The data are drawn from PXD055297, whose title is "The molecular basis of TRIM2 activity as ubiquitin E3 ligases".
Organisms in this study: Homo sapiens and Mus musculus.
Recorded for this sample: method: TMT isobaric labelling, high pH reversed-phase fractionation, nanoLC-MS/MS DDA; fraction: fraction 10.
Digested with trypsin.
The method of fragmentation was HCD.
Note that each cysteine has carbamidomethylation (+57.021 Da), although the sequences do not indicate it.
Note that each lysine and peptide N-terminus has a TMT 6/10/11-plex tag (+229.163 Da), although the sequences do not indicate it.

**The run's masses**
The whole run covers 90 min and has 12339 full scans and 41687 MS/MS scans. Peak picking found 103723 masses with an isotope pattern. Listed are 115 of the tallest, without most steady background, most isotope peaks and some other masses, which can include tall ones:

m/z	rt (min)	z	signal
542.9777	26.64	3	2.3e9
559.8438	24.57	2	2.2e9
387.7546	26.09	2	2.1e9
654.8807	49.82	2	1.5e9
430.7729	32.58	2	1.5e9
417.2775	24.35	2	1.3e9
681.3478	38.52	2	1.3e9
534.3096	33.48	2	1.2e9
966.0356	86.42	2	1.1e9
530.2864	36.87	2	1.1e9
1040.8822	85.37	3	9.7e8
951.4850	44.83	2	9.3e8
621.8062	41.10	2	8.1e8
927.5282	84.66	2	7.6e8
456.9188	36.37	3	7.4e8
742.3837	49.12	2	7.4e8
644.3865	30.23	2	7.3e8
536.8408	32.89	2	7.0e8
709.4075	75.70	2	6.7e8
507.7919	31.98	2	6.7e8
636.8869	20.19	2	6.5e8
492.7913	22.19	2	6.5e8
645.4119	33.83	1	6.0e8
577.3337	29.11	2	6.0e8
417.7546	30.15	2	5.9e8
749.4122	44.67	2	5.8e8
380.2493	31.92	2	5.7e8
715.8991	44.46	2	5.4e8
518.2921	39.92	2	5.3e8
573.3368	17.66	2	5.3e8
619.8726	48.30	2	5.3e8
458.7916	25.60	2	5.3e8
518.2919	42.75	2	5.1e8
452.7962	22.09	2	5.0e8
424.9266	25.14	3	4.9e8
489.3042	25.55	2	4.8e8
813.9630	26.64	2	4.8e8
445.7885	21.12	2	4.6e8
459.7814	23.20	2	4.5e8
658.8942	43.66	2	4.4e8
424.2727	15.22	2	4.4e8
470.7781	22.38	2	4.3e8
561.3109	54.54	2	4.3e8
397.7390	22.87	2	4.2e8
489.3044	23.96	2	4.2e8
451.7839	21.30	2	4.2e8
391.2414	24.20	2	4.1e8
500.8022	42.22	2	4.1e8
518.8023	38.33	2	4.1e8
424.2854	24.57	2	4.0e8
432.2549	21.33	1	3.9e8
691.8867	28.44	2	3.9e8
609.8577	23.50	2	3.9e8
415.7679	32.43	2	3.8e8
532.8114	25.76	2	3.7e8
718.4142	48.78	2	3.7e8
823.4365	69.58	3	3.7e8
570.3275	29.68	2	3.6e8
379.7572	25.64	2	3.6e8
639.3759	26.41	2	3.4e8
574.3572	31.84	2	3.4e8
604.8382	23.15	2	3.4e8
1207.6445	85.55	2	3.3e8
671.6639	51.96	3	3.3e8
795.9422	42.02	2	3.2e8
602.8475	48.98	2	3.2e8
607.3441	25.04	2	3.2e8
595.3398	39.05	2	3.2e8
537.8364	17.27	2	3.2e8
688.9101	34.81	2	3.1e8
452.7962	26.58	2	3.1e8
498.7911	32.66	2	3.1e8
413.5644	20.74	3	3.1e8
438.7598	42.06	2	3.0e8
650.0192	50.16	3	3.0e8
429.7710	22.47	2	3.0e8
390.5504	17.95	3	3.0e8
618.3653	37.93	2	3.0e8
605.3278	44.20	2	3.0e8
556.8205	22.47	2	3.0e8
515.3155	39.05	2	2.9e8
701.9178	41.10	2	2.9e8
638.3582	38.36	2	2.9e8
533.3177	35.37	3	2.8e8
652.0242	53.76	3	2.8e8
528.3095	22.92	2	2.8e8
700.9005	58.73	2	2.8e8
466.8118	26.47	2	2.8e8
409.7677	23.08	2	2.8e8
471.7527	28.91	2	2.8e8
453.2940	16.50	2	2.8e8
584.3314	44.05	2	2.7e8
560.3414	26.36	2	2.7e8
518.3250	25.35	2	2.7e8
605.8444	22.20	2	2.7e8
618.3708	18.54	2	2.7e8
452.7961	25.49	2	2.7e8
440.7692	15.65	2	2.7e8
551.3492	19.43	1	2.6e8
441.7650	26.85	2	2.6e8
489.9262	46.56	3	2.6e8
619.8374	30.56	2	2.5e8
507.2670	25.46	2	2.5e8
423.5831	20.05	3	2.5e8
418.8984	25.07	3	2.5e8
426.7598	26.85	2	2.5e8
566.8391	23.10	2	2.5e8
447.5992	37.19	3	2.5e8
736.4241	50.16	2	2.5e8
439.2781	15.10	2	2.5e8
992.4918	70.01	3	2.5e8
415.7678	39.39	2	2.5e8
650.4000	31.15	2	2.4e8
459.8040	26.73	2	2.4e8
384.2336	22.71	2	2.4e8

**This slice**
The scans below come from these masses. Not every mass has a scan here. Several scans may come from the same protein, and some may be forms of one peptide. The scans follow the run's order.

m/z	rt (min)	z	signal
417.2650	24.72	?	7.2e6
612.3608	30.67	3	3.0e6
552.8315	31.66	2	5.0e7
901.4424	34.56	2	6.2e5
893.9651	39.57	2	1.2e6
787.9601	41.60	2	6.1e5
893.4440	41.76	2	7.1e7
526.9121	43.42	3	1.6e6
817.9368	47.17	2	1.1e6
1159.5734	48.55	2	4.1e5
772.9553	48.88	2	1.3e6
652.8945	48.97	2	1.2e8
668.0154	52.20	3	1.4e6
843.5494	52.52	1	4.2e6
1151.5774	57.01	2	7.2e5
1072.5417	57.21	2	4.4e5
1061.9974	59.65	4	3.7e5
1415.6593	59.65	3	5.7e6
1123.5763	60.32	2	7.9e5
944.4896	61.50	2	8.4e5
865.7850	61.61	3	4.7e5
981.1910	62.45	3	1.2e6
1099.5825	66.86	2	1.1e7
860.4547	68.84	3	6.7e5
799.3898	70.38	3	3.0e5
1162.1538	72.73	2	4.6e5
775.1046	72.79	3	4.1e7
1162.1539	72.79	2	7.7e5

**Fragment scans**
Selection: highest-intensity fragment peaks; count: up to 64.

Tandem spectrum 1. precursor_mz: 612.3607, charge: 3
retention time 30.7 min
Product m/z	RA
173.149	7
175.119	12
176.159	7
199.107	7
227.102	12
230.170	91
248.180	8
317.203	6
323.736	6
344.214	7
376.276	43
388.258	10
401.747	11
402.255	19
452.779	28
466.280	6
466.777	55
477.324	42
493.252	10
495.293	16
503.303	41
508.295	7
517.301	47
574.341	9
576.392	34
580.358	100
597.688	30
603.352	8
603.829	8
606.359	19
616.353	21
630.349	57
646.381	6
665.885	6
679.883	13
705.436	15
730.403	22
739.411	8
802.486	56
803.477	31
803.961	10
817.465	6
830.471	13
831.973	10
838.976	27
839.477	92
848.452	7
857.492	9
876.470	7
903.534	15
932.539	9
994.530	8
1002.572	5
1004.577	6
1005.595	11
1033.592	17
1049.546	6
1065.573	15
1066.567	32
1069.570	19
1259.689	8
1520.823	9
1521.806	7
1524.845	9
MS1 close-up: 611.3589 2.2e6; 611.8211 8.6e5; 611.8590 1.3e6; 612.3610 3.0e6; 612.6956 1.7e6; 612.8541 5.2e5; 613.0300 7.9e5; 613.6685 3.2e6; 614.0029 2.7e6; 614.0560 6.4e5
Best candidate: SKEETPEVTK
Est. probability: 0.99
From: Microtubule-associated protein 1B (Map1b, P14873)
Fragment ions:
whole tag	230.170
b1	317.203
y4-H2O^2+	344.214
y1	376.276
y5^2+	401.747
b3^2+	402.255
b4^2+	466.777
y2	477.324
b5-H2O^2+	508.295
b5^2+	517.301
y3	576.392
p-H2O^3+	606.359
int KEE	616.353
b7^2+	630.349
b8^2+	679.883
y4	705.436
b9^2+	730.403
y5	802.486
y6	903.534
b4	932.539
a5	1005.595
b5	1033.592
b7	1259.689

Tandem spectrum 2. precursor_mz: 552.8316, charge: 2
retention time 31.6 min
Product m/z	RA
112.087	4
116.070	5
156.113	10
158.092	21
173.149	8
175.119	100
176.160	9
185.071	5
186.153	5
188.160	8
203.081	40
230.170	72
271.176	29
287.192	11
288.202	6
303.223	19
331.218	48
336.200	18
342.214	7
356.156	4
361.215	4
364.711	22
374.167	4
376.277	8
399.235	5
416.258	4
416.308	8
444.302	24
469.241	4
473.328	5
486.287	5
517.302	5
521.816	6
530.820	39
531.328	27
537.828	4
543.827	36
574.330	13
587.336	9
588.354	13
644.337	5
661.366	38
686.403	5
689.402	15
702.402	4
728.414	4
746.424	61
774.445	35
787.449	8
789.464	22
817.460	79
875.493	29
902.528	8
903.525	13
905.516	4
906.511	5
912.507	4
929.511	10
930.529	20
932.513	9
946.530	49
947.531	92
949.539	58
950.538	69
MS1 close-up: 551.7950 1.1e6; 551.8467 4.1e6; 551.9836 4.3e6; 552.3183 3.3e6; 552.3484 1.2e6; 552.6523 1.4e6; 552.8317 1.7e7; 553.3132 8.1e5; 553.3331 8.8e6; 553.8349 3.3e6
Best candidate: TISGTGALR
Est. probability: 0.99
From: Aspartate aminotransferase, mitochondrial (Got2, P05202)
Fragment ions:
immonium R-NH3	112.087
y1-NH3	158.092
y1	175.119
whole tag	230.170
y2-NH3	271.176
y2	288.202
a1	303.223
b1	331.218
y3-NH3	342.214
y4-NH3	399.235
y4	416.258
a2	416.308
b2	444.302
b3	531.328
p-H2O^2+	543.827
y6	574.330
b4	588.354
y7-NH3	644.337
y7	661.366
b5	689.402
b6-H2O	728.414
b6	746.424
y8	774.445
a7	789.464
b7	817.460

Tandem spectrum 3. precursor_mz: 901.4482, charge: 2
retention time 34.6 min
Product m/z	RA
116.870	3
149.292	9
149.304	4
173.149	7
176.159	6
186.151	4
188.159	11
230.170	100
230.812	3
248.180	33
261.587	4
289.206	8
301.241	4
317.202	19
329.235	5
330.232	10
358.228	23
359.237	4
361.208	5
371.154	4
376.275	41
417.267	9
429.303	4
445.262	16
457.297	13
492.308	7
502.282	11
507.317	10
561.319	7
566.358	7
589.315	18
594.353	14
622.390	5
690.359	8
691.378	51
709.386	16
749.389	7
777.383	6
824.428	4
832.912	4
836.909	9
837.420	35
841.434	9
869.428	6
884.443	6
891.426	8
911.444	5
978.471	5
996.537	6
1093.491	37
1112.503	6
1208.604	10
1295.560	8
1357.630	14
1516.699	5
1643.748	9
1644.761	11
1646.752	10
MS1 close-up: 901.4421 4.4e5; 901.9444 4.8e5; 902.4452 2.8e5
Best candidate: SQGSTSNSDWM(ox)K
Est. probability: 0.80
Could also be: SQGSTSNSDW(ox)MK - 0.10
From: Microtubule-associated protein 1B (Map1b, P14873)
Fragment ions for the leading candidate:
whole tag	230.170
a1	289.206
b1	317.202
y1	376.275
a2	417.267
b2	445.262
b3	502.282
a4	561.319
b4	589.315
b5	690.359
y3-H2O	691.378
y3	709.386
b6	777.383
y4	824.428
b7	891.426
y5	911.444
b8	978.471
b9	1093.491
y7	1112.503
y10	1357.630

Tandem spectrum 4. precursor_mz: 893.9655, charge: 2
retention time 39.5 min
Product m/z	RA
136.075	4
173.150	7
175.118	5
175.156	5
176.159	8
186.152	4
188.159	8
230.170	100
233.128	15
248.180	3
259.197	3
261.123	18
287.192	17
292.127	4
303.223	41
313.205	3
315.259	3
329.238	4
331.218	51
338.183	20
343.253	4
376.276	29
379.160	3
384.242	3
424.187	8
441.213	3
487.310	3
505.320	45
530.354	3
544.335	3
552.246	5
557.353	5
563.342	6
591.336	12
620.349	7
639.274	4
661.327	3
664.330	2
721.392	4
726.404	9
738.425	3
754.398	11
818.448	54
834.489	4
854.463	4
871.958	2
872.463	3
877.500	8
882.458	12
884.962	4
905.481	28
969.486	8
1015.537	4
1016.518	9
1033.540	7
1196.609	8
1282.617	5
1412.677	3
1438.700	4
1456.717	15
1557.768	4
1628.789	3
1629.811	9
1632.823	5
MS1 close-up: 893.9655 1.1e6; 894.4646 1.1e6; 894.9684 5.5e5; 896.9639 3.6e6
Best candidate: TPYYQSPTDEK
Est. probability: 0.99
From: Microtubule-associated protein 1B (Map1b, P14873)
Fragment ions:
immonium Y	136.075
whole tag	230.170
int PY-CO	233.128
int PY	261.123
int YQ	292.127
a1	303.223
b1	331.218
y1	376.276
int YQS	379.160
int PYY	424.187
y2-H2O	487.310
y2	505.320
int PYYQ	552.246
a3	563.342
b3	591.336
y3	620.349
int PYYQS	639.274
y4	721.392
a4	726.404
b4	754.398
y5	818.448
a5	854.463
b5	882.458
p-H2O^2+	884.962
y6	905.481
b6	969.486
y7-H2O	1015.537
y7-NH3	1016.518
y7	1033.540
y8	1196.609
b9	1282.617
y10-H2O	1438.700
y10	1456.717

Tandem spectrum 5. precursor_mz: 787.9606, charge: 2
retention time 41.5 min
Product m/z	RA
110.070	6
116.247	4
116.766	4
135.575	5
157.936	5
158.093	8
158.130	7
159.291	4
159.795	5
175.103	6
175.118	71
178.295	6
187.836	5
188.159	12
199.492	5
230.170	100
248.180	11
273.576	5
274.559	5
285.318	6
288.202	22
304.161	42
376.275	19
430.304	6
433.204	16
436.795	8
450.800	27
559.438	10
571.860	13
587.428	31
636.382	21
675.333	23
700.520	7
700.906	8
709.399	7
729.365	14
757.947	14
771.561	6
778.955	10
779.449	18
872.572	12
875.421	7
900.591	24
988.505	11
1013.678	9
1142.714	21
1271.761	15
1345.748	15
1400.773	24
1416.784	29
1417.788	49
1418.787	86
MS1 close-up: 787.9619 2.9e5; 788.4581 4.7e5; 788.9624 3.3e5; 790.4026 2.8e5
Best candidate: KIAELEEER
Est. probability: 0.99
From: Microtubule-associated protein 1B (Map1b, P14873)
Fragment ions:
y1-NH3	158.093
y1	175.118
whole tag	230.170
y2	304.161
y3	433.204
b4^2+	450.800
a1	559.438
b6^2+	571.860
b1	587.428
b7^2+	636.382
y5	675.333
b2	700.520
b8^2+	700.906
b3	771.561
p-H2O^2+	778.955
p-NH3^2+	779.449
y7	875.421
b4	900.591
y8	988.505
b5	1013.678
b6	1142.714
b7	1271.761

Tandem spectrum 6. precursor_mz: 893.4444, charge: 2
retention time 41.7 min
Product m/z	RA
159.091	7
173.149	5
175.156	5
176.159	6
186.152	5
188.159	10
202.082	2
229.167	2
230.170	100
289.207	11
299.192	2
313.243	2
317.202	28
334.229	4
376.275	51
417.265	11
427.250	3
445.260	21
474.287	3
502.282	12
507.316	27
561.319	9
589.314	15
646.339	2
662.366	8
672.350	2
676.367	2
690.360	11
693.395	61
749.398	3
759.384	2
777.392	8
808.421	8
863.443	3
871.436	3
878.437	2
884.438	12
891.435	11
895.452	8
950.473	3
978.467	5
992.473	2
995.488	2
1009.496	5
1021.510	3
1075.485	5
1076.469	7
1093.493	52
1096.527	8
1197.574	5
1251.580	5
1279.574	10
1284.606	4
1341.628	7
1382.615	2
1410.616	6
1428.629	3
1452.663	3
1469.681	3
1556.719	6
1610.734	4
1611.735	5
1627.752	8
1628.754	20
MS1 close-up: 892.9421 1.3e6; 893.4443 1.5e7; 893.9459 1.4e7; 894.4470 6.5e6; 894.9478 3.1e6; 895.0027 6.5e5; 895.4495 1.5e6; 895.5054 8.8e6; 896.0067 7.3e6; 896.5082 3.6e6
Best candidate: SQGSTSNSDWMK
Est. probability: 0.99
From: Microtubule-associated protein 1B (Map1b, P14873)
Fragment ions:
immonium W	159.091
int SN	202.082
whole tag	230.170
a1	289.207
b1	317.202
y1	376.275
a2	417.265
b2-H2O	427.250
b2	445.260
a3	474.287
b3	502.282
y2	507.316
a4	561.319
b4	589.314
a5	662.366
b5-H2O	672.350
y3-NH3	676.367
b5	690.360
y3	693.395
a6	749.398
b6-H2O	759.384
b6	777.392
y4	808.421
a7	863.443
p-H2O^2+	884.438
b7	891.435
y5	895.452
a8	950.473
b8	978.467
y6-NH3	992.473
y6	1009.496
b9-H2O	1075.485
b9-NH3	1076.469
b9	1093.493
y7	1096.527
y8	1197.574
a10	1251.580
b10	1279.574
y9	1284.606
y10	1341.628
a11	1382.615
b11	1410.616
y11-NH3	1452.663
y11	1469.681

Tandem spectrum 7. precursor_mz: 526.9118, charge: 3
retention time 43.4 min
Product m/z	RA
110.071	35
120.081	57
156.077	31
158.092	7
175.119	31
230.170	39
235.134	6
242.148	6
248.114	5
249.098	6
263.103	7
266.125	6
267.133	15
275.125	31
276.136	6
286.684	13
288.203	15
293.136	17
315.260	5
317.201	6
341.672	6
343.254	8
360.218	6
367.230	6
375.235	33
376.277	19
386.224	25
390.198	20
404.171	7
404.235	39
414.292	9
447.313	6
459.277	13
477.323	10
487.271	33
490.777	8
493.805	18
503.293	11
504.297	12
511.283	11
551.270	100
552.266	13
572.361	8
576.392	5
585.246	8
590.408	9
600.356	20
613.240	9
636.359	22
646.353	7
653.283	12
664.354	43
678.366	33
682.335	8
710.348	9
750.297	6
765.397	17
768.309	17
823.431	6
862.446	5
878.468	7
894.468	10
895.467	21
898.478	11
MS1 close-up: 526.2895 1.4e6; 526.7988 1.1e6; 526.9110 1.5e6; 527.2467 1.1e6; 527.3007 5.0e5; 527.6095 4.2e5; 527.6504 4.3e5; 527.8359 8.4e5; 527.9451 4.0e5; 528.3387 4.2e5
Best candidate: SSM(ox)LFDTMQHH
Est. probability: 0.99
From: Microtubule-associated protein 1B (Map1b, P14873)
Fragment ions:
immonium H	110.071
immonium F	120.081
y1	156.077
whole tag	230.170
y2-H2O	275.125
y2	293.136
b1	317.201
b2-H2O	386.224
y3-NH3	404.171
b2	404.235
b3-CH4SO	487.271
b3	551.270
b4-CH4SO	600.356
a4	636.359
y5	653.283
b4	664.354
y6-H2O	750.297
y6	768.309
b6-CH4SO	862.446

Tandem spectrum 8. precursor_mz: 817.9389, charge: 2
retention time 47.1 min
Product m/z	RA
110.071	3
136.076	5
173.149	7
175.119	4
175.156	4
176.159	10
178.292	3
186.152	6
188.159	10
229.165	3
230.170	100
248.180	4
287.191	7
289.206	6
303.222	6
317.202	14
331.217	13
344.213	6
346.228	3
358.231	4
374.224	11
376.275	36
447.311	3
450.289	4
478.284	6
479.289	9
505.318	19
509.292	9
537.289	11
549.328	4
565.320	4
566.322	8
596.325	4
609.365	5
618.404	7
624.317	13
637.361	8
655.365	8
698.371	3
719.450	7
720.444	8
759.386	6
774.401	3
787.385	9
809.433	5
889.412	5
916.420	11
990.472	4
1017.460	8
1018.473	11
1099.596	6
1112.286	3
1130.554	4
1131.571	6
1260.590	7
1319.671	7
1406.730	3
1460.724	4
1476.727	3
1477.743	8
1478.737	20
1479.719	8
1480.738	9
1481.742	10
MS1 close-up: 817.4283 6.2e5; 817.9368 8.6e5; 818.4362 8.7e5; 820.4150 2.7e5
Best candidate: SGYSYETIEK
Est. probability: 0.99
From: Microtubule-associated protein 1B (Map1b, P14873)
Fragment ions:
immonium Y	136.076
whole tag	230.170
a1	289.206
b1	317.202
a2	346.228
b2	374.224
y1	376.275
y2	505.318
a3	509.292
b3	537.289
a4	596.325
y3	618.404
b4	624.317
y4	719.450
a5	759.386
b5	787.385
b6	916.420
b8	1130.554

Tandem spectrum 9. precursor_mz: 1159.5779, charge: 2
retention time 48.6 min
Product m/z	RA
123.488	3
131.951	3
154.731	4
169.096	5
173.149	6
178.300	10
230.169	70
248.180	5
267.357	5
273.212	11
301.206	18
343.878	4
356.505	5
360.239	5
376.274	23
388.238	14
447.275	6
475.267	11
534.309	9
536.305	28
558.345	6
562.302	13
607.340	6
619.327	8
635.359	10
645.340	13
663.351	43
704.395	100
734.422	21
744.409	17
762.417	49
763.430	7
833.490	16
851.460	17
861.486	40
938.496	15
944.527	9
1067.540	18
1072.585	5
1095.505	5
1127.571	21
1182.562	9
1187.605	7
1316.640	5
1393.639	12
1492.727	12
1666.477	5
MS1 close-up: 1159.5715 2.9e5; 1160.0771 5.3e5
Best candidate: ASSSTVVM(ox)QDESFPACK
Est. probability: 0.99
From: Microtubule-associated protein 1B (Map1b, P14873) (or a close relative)
Fragment ions:
int PA	169.096
whole tag	230.169
a1	273.212
b1	301.206
a2	360.239
y1	376.274
b2	388.238
a3	447.275
b3	475.267
a4	534.309
y2	536.305
b4	562.302
y3	607.340
a5	635.359
b5-H2O	645.340
b5	663.351
y4	704.395
a6	734.422
b6-H2O	744.409
b6	762.417
a7	833.490
y5	851.460
b7	861.486
y6	938.496
b8-CH4SO	944.527
y7	1067.540
b9-CH4SO	1072.585
p-CH4SO^2+	1127.571
y8	1182.562
b10-CH4SO	1187.605
b11-CH4SO	1316.640
y11-CH4SO	1492.727

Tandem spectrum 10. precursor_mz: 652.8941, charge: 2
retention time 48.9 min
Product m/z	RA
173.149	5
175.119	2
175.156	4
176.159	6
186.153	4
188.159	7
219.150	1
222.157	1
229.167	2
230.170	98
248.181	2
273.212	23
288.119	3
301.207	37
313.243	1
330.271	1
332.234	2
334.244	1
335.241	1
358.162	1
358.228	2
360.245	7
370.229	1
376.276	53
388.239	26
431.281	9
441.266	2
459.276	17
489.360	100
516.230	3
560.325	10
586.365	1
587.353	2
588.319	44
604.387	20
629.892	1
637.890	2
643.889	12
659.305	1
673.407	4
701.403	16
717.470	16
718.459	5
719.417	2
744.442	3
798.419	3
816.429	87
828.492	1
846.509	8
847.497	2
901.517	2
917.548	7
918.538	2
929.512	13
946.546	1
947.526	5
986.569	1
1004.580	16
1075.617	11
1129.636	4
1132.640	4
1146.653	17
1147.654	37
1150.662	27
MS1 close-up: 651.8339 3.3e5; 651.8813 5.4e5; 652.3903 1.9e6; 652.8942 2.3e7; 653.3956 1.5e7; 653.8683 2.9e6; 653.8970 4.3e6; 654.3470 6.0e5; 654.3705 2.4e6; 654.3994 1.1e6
Best candidate: ASAELDIK
Est. probability: 0.99
From: Microtubule-associated protein 1B (Map1b, P14873)
Fragment ions:
whole tag	230.170
a1	273.212
int SAE	288.119
b1	301.207
int ELD	358.162
a2	360.245
b2-H2O	370.229
y1	376.276
b2	388.239
a3	431.281
b3-H2O	441.266
b3	459.276
y2	489.360
a4	560.325
b4	588.319
y3	604.387
p-H2O^2+	643.889
a5	673.407
b5	701.403
y4	717.470
b6-H2O	798.419
b6	816.429
y5	846.509
a7	901.517
y6	917.548
b7	929.512
y7-H2O	986.569
y7	1004.580

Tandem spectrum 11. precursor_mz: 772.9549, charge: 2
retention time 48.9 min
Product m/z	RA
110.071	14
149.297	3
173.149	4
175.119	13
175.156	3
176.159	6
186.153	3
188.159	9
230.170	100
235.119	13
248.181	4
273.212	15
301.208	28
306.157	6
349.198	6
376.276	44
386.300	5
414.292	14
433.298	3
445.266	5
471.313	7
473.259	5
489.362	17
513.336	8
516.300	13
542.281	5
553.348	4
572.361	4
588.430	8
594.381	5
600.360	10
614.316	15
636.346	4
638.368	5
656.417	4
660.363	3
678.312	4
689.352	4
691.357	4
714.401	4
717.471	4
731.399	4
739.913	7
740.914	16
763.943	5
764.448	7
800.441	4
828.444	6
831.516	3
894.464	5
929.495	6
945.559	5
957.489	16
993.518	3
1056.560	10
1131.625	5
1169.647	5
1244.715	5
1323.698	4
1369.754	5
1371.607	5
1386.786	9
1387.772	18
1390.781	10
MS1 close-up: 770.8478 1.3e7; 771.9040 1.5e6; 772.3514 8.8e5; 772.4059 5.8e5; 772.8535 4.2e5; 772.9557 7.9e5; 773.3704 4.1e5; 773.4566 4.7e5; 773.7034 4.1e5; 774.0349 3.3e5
Best candidate: ALGENNEVLK
Est. probability: 0.99
From: Aspartate aminotransferase, mitochondrial (Got2, P05202)
Fragment ions:
whole tag	230.170
a1	273.212
b1	301.208
y1	376.276
a2	386.300
b2	414.292
b3	471.313
y2	489.362
a4	572.361
y3	588.430
b4	600.360
b5	714.401
y4	717.471
p-NH3^2+	764.448
b6	828.444
y5	831.516
a7	929.495
y6	945.559
b7	957.489
b8	1056.560
y8	1131.625
b9	1169.647
y9	1244.715

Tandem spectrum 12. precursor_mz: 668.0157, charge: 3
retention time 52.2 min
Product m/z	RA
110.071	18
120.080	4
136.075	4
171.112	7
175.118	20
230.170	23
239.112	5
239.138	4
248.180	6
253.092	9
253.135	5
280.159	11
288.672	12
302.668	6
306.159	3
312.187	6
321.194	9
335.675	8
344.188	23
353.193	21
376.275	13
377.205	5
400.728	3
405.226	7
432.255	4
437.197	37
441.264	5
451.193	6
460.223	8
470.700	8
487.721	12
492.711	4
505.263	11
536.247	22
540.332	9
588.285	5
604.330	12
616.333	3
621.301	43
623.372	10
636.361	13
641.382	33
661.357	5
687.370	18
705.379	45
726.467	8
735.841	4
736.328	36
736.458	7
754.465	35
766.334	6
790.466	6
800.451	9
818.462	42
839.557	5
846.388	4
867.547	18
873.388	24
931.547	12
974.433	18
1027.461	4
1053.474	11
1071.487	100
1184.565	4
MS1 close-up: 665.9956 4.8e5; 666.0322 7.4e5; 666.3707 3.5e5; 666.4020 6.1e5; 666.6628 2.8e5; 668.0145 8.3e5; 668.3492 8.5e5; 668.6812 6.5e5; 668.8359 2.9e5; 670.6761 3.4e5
Best candidate: M(ox)QVTLIPTHDSEVMR
Est. probability: 0.99
From: Microtubule-associated protein 1B (Map1b, P14873)
Fragment ions:
immonium H	110.071
y1	175.118
whole tag	230.170
int TH	239.112
int HD	253.092
y2	306.159
b1	377.205
y3	405.226
y7^2+	437.197
b2-CH4SO	441.264
int PTHD	451.193
y8^2+	487.721
b2	505.263
y9^2+	536.247
b3-CH4SO	540.332
b3	604.330
y5	621.301
b4-CH4SO	641.382
b4-H2O	687.370
b4	705.379
y6	736.328
b5-CH4SO	754.465
a5	790.466
b5-H2O	800.451
b5	818.462
b6-CH4SO	867.547
y7	873.388
b6	931.547
y8	974.433
y9-H2O	1053.474
y9	1071.487
y10	1184.565

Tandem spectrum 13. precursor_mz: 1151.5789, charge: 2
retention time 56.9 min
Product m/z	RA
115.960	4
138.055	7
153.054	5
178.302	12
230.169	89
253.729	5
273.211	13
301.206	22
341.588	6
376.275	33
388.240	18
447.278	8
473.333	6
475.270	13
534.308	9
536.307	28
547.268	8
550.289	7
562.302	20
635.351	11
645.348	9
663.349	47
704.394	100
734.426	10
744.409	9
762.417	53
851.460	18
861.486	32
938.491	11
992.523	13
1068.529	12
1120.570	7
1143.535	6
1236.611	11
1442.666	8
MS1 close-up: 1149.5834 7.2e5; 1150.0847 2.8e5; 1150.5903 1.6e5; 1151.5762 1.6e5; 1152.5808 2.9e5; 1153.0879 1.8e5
Against scan 9, the neutral mass is about 16.00 Da lighter. Recurring here: scan 9's b5, b6, b7, y1, y2, y4, y5 and y6.
Best candidate: ASSSTVVMQDESFPACK
Est. probability: 0.99
From: Microtubule-associated protein 1B (Map1b, P14873) (or a close relative)
Fragment ions:
whole tag	230.169
a1	273.211
b1	301.206
y1	376.275
b2	388.240
a3	447.278
b3	475.270
a4	534.308
y2	536.307
b4	562.302
a5	635.351
b5	663.349
y4	704.394
a6	734.426
b6-H2O	744.409
b6	762.417
y5	851.460
b7	861.486
y6	938.491
b8	992.523

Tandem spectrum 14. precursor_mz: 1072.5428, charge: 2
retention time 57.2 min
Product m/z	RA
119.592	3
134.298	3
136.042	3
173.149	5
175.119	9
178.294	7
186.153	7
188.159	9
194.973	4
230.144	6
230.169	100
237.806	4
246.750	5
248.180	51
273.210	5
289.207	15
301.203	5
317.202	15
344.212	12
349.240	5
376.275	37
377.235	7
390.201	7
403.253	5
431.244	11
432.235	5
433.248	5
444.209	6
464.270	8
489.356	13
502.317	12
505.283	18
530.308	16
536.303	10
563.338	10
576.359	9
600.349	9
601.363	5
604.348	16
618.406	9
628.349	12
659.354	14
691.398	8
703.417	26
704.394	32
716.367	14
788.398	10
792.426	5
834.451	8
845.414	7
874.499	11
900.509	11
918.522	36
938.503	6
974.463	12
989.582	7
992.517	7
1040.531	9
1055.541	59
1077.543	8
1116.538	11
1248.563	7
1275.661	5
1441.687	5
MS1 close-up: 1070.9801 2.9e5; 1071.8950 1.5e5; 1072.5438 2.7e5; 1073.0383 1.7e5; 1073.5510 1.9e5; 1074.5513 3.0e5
Compared with scan 13, this peptide measures about 158.07 Da lighter. Shared peaks include scan 13's y1, y2, y4 and y6. Shifted by that mass: scan 13's b3 to 317.202 (b1 here), b5 to 505.283 (b3 here), b6 to 604.348 (b4 here), b7 to 703.417 (b5 here), b8 to 834.451 (b6 here).
Best candidate: SSTVVMQDESFPACK
Est. probability: 0.99
From: Microtubule-associated protein 1B (Map1b, P14873) (or a close relative)
Fragment ions:
whole tag	230.169
a1	289.207
b1	317.202
y1	376.275
b3	505.283
y2	536.303
b4	604.348
b5	703.417
y4	704.394
b6	834.451
y6	938.503
b8	1077.543

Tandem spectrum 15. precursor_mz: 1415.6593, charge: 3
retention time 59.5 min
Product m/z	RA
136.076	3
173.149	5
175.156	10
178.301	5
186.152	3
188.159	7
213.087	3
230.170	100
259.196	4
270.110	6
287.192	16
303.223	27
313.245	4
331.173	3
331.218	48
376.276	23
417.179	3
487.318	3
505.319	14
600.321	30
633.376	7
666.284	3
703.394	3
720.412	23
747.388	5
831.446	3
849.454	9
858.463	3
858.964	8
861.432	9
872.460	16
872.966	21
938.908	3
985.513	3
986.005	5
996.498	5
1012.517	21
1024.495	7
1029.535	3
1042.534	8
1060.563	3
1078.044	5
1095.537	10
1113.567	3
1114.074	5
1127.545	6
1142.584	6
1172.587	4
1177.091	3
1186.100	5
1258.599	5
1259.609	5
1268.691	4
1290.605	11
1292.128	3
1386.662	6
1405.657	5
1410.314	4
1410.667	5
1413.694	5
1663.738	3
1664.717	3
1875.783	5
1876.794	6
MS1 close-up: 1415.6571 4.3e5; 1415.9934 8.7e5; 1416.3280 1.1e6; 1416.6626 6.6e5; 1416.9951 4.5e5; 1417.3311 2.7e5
Best candidate: TPGDFNYAYQKPENAAGSPDEEDYDYESQEK
Est. probability: 0.99
From: Microtubule-associated protein 1B (Map1b, P14873)
Fragment ions:
immonium Y	136.076
int PD	213.087
whole tag	230.170
int PGD	270.110
a1	303.223
b1	331.218
y1	376.276
int PGDF	417.179
y2	505.319
b4	600.321
y3	633.376
y4	720.412
b5	747.388
y5-H2O	831.446
y5	849.454
b6	861.432
b11^2+	872.460
b11^2+ isotope	872.966
b13^2+	985.513
a7	996.498
y6	1012.517
b7	1024.495
b14^2+	1042.534
b15^2+	1078.044
b8	1095.537
b16^2+	1113.567
b16^2+ isotope	1114.074
y7	1127.545
b18-NH3^2+	1177.091
b9	1258.599
b9 isotope	1259.609
y8	1290.605
b10	1386.662
y11	1663.738
y13	1875.783
y13 isotope	1876.794

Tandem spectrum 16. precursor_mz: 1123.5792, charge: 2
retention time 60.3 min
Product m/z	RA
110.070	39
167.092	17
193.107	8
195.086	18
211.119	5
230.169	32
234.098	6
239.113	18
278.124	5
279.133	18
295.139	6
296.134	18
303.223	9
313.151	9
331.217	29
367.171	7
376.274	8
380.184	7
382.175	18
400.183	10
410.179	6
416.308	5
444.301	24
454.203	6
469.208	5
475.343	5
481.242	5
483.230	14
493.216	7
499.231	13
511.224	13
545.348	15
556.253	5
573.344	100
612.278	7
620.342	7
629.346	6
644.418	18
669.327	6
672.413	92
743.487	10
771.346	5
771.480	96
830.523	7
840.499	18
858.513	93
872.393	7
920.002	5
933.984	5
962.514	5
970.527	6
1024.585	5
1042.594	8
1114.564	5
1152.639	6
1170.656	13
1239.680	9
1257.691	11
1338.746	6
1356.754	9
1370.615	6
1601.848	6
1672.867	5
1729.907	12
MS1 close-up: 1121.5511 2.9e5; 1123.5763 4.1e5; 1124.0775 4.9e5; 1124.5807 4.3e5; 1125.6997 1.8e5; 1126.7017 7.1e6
Best candidate: TLEVVSPSQSVTGSAGHTPY
Est. probability: 0.99
From: Microtubule-associated protein 1B (Map1b, P14873)
Fragment ions:
immonium H	110.070
int GH-CO	167.092
int GH	195.086
int HT-CO	211.119
whole tag	230.169
int HT	239.113
int GHT-H2O	278.124
y2	279.133
int PSQ-H2O	295.139
int GHT	296.134
a1	303.223
int PSQ	313.151
b1	331.217
int AGHT	367.171
y3	380.184
int SPSQ	400.183
a2	416.308
b2	444.301
y4-H2O	499.231
a3	545.348
y5-H2O	556.253
b3	573.344
a4	644.418
b4	672.413
a5	743.487
y8-H2O	771.346
b5	771.480
b6-H2O	840.499
b6	858.513
y9-H2O	872.393
b17^2+	933.984
b8-H2O	1024.585
b8	1042.594
p-H2O^2+	1114.564
b9-H2O	1152.639
b9	1170.656
b10-H2O	1239.680
b10	1257.691
b11-H2O	1338.746
b11	1356.754
b14	1601.848
b16	1729.907

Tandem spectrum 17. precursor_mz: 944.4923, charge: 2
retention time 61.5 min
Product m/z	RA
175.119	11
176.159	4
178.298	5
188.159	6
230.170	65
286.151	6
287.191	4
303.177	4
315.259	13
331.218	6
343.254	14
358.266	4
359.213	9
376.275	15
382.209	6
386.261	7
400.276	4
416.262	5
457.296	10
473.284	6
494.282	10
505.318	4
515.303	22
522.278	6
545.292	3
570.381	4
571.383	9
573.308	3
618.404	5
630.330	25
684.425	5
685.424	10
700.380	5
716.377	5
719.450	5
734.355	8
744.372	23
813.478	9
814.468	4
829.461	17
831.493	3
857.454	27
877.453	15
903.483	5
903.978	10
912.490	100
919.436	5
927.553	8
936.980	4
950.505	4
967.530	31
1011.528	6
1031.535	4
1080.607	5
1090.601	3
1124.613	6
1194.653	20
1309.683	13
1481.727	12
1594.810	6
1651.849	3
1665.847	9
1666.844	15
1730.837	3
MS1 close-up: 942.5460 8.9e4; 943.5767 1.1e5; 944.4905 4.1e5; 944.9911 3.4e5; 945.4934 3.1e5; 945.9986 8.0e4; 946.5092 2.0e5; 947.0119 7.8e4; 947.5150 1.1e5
Best candidate: IGDDNLPGINSM(ox)LQR
Est. probability: 0.99
From: Microtubule-associated protein 1B (Map1b, P14873)
Fragment ions:
y1	175.119
whole tag	230.170
y2-NH3	286.151
y2	303.177
a1	315.259
b1	343.254
int NLPG	382.209
b2	400.276
y3	416.262
b3	515.303
b4	630.330
a5	716.377
b5	744.372
a6	829.461
b6	857.454
y7	877.453
p-CH4SO^2+	912.490
y9-CH4SO	967.530
b8	1011.528
y9	1031.535
b9	1124.613
y11-CH4SO	1194.653
y12-CH4SO	1309.683
y14-CH4SO	1481.727

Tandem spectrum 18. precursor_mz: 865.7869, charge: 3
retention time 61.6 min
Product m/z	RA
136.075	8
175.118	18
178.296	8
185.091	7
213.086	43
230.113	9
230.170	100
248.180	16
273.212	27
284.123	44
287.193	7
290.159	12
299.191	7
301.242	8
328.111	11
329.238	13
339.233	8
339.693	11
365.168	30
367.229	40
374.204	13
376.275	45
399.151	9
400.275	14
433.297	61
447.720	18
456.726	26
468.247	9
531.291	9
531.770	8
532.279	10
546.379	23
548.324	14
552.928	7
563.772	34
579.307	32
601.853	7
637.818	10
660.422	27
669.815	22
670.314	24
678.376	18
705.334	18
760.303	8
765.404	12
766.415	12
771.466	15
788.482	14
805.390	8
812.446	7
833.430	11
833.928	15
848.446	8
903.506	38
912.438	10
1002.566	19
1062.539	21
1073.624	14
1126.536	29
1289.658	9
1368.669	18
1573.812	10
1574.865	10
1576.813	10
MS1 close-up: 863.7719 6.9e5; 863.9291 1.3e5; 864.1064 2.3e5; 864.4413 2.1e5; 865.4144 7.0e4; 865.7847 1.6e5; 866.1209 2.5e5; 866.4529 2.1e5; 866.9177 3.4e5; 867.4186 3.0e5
Best candidate: HPDVSM(ox)VDPDALAVDQNLGK
Est. probability: 0.99
From: Microtubule-associated protein 1B (Map1b, P14873)
Fragment ions:
int PD-CO	185.091
int PD	213.086
whole tag	230.170
int PDA	284.123
b3^2+	290.159
int DPD	328.111
a1	339.233
b4^2+	339.693
b1	367.229
b5-H2O^2+	374.204
y1	376.275
int DPDA	399.151
y2	433.297
b6-H2O^2+	447.720
b6^2+	456.726
int PDALA	468.247
y3	546.379
b8^2+	563.772
b3	579.307
y4	660.422
b10^2+	669.815
b10^2+ isotope	670.314
b4	678.376
b11^2+	705.334
b5	765.404
y5-NH3	771.466
y5	788.482
b6-CH4SO	848.446
y6	903.506
b6	912.438
y7	1002.566
b8-CH4SO	1062.539
y8	1073.624
b8	1126.536

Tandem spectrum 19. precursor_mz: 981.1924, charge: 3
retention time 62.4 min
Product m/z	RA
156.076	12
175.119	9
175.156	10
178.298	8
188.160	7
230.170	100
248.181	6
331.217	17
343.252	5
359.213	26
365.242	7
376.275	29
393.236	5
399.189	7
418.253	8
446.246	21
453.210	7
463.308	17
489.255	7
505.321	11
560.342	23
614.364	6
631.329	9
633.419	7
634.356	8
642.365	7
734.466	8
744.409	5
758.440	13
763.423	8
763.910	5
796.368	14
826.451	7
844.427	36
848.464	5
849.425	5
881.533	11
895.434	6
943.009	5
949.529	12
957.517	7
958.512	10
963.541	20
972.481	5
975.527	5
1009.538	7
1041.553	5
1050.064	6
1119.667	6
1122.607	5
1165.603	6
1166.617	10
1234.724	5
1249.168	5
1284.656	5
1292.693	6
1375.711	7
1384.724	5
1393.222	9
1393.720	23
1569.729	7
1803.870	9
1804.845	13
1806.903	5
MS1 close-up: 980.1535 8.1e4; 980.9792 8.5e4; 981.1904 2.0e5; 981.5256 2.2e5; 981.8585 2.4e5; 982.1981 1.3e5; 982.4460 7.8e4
Best candidate: ESPVSDLTSTGLYQDKQEEK
Est. probability: 0.99
From: Microtubule-associated protein 1B (Map1b, P14873)
Fragment ions:
whole tag	230.170
a1	331.217
b1	359.213
y1	376.275
int PVSD	399.189
a2	418.253
b2	446.246
y2	505.321
y5^2+	560.342
y3	634.356
b4	642.365
y4-H2O	744.409
y8^2+	763.423
b6	844.427
y10^2+	848.464
b7	957.517
p-NH3^3+	975.527
y5	1119.667
y6	1234.724
b15-H2O	1804.845

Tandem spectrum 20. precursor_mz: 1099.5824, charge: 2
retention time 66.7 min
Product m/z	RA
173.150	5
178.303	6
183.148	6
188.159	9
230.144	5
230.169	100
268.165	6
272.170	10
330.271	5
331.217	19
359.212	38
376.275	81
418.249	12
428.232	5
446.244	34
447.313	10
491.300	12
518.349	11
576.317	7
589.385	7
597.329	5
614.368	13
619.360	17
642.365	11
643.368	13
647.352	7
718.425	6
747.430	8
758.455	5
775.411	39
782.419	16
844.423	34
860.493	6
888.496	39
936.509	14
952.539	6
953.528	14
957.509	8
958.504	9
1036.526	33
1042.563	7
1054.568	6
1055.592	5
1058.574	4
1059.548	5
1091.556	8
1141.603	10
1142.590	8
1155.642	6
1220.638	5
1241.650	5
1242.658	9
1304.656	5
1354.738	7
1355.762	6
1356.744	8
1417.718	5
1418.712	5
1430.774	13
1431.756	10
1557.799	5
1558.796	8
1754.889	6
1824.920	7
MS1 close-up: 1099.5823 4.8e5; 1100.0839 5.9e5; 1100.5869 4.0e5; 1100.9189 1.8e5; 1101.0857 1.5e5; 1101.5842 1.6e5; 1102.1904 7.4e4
Relative to scan 19, this peptide measures about 743.41 Da lighter. The peaks in common include scan 19's b1, b2, b4, b6, b7 and y1.
Best candidate: ESPVSDLTSTGLYQDK
Est. probability: 0.99
From: Microtubule-associated protein 1B (Map1b, P14873)
Fragment ions:
whole tag	230.169
a1	331.217
b1	359.212
y1	376.275
a2	418.249
b2-H2O	428.232
b2	446.244
y2	491.300
a4	614.368
y3	619.360
b4	642.365
y4	782.419
b6	844.423
b7	957.509
y9	1241.650
y10	1354.738
Likely interfering peptide: GTTSAQLPGLAQENATVPIASSQEEAAAK, 3+, precursor 1100.26. Ions: y2 447.313, y3 518.349, b4 576.317, y4 589.385, b5 647.352, y5 718.425, b6 775.411, b7 888.496, y12 1430.774

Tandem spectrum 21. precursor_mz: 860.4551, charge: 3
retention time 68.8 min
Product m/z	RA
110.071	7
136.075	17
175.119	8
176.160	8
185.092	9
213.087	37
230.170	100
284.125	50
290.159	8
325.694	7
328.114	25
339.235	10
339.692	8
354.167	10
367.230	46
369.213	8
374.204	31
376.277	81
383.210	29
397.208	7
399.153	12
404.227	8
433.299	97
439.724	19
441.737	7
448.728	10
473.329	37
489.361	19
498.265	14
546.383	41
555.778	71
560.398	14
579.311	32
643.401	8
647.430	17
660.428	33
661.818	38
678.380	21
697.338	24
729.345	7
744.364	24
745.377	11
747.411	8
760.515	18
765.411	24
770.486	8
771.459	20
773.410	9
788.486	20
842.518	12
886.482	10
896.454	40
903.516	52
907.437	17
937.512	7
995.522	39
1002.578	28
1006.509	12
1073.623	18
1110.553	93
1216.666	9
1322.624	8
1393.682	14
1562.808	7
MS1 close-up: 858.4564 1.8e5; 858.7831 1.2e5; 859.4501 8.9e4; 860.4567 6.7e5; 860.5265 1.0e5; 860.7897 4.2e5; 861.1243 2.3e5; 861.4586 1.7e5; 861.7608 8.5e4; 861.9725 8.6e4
Compared with scan 18, the neutral mass is about 16.00 Da lighter. Recurring here: that scan's y1, y2, y3, y4, y5, y6, y7 and y8. Moved by the same mass, divided by the ion's charge: that scan's b6 to 896.454, b6^2+ to 448.728, b8 to 1110.553, b8^2+ to 555.778, b10^2+ to 661.818.
Best candidate: HPDVSMVDPDALAVDQNLGK
Est. probability: 0.99
From: Microtubule-associated protein 1B (Map1b, P14873)
Fragment ions:
immonium H	110.071
int PD-CO	185.092
int PD	213.087
whole tag	230.170
int PDA	284.125
b3^2+	290.159
int DPD	328.114
a1	339.235
b4^2+	339.692
b1	367.230
b5-H2O^2+	374.204
y1	376.277
b5^2+	383.210
int PDAL	397.208
int DPDA	399.153
y2	433.299
b6-H2O^2+	439.724
b6^2+	448.728
b7^2+	498.265
y3	546.383
b8^2+	555.778
b3	579.311
y4-NH3	643.401
y4	660.428
b10^2+	661.818
b4	678.380
b11^2+	697.338
b5	765.411
y5-NH3	771.459
y5	788.486
y6-NH3	886.482
b6	896.454
y6	903.516
b7	995.522
y7	1002.578
y8	1073.623
b8	1110.553
b10	1322.624

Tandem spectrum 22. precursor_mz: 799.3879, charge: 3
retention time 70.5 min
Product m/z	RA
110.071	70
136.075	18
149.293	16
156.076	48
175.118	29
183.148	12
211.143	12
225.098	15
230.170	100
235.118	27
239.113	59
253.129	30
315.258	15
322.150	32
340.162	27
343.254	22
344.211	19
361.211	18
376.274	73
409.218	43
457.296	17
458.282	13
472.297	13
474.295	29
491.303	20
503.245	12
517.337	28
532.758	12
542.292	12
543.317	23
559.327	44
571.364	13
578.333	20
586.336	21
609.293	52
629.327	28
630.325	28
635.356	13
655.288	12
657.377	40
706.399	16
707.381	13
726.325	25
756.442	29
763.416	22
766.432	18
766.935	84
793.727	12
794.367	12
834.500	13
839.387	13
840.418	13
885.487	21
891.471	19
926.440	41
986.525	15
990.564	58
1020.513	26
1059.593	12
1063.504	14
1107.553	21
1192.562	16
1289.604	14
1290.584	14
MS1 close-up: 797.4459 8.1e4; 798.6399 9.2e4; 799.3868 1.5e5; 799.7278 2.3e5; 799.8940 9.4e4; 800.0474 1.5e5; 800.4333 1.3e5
Best candidate: SIEFGQESPEHSLAMDFSR
Est. probability: 0.90
From: Microtubule-associated protein 1B (Map1b, P14873)
Fragment ions:
immonium H	110.071
y1	175.118
whole tag	230.170
y3	409.218
b3	559.327
y5	655.288
b4	706.399
y6	726.325
b5	763.416
b6	891.471
y8	926.440
b7	1020.513
y9	1063.504
b8	1107.553
y10	1192.562
y11	1289.604

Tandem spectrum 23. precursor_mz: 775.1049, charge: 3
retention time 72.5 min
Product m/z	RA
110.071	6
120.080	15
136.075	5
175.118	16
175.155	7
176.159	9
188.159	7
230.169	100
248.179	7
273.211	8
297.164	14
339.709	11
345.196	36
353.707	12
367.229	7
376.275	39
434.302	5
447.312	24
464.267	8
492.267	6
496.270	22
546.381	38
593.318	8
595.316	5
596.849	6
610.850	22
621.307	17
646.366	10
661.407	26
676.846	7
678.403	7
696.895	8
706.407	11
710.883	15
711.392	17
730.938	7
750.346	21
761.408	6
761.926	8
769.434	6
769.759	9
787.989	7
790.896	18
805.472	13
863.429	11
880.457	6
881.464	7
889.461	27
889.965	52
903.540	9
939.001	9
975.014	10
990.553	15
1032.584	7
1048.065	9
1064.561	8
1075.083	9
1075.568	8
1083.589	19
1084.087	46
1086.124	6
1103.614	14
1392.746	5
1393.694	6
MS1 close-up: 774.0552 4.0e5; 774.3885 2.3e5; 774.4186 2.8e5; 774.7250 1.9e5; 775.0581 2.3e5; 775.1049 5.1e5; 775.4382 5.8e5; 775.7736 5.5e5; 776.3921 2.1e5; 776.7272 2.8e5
Best candidate: DFEELKAEEIDVAK
Est. probability: 0.99
From: Microtubule-associated protein 1B (Map1b, P14873)
Fragment ions:
immonium F	120.080
whole tag	230.169
b1	345.196
y1	376.275
y2	447.312
a2	464.267
b2	492.267
y3	546.381
a3	593.318
b6^2+	610.850
b3	621.307
b7^2+	646.366
y4	661.407
b8^2+	710.883
y9^2+	730.938
b4	750.346
p-NH3^3+	769.434
b5	863.429
b11-H2O^2+	880.457
b11^2+	889.461
b11^2+ isotope	889.965
y6	903.540
b12^2+	939.001
y7	1032.584
y8	1103.614

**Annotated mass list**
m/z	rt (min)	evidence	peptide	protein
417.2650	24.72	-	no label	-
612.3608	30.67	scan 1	SKEETPEVTK	Map1b
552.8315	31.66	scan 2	TISGTGALR	Got2
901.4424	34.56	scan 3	SQGSTSNSDWM(ox)K (site uncertain)	Map1b
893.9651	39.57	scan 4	TPYYQSPTDEK	Map1b
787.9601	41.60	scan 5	KIAELEEER	Map1b
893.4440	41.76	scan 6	SQGSTSNSDWMK	Map1b
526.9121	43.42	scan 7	SSM(ox)LFDTMQHH	Map1b
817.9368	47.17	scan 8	SGYSYETIEK	Map1b
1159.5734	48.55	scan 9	ASSSTVVM(ox)QDESFPACK	Map1b (or a close relative)
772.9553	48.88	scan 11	ALGENNEVLK	Got2
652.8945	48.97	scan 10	ASAELDIK	Map1b
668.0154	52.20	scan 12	M(ox)QVTLIPTHDSEVMR	Map1b
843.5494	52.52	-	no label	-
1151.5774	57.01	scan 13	ASSSTVVMQDESFPACK	Map1b (or a close relative)
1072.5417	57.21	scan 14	SSTVVMQDESFPACK	Map1b (or a close relative)
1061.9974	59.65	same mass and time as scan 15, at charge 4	TPGDFNYAYQKPENAAGSPDEEDYDYESQEK	Map1b
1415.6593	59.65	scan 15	TPGDFNYAYQKPENAAGSPDEEDYDYESQEK	Map1b
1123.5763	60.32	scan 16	TLEVVSPSQSVTGSAGHTPY	Map1b
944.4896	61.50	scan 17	IGDDNLPGINSM(ox)LQR	Map1b
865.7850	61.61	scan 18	HPDVSM(ox)VDPDALAVDQNLGK	Map1b
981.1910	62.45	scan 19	ESPVSDLTSTGLYQDKQEEK	Map1b
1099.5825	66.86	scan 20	ESPVSDLTSTGLYQDK	Map1b
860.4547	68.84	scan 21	HPDVSMVDPDALAVDQNLGK	Map1b
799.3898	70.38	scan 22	SIEFGQESPEHSLAMDFSR	Map1b
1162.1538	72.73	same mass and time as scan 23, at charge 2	DFEELKAEEIDVAK	Map1b
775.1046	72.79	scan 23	DFEELKAEEIDVAK	Map1b
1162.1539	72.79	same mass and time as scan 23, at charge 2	DFEELKAEEIDVAK	Map1b

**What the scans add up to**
- Scans 1, 3, 4, 5, 6, 7, 8, 9, 10, 12, 13, 14, 15, 16, 17, 18, 19, 20, 21, 22 and 23: 18 peptides of Microtubule-associated protein 1B (Map1b, P14873). These scans cover residues 312-347, 561-570, 836-849, 1232-1239, 1312-1339, 1437-1456, 1642-1660, 1830-1840, 1860-1890, 1915-1924, 2210-2229, 2412-2426 and 2445-2461 of its 2464 residues. 2 of the peptides could also come from a close relative.
- Scans 2 and 11: 2 peptides of Aspartate aminotransferase, mitochondrial (Got2, P05202). These scans cover residues 113-122 and 131-139 of its 430 residues.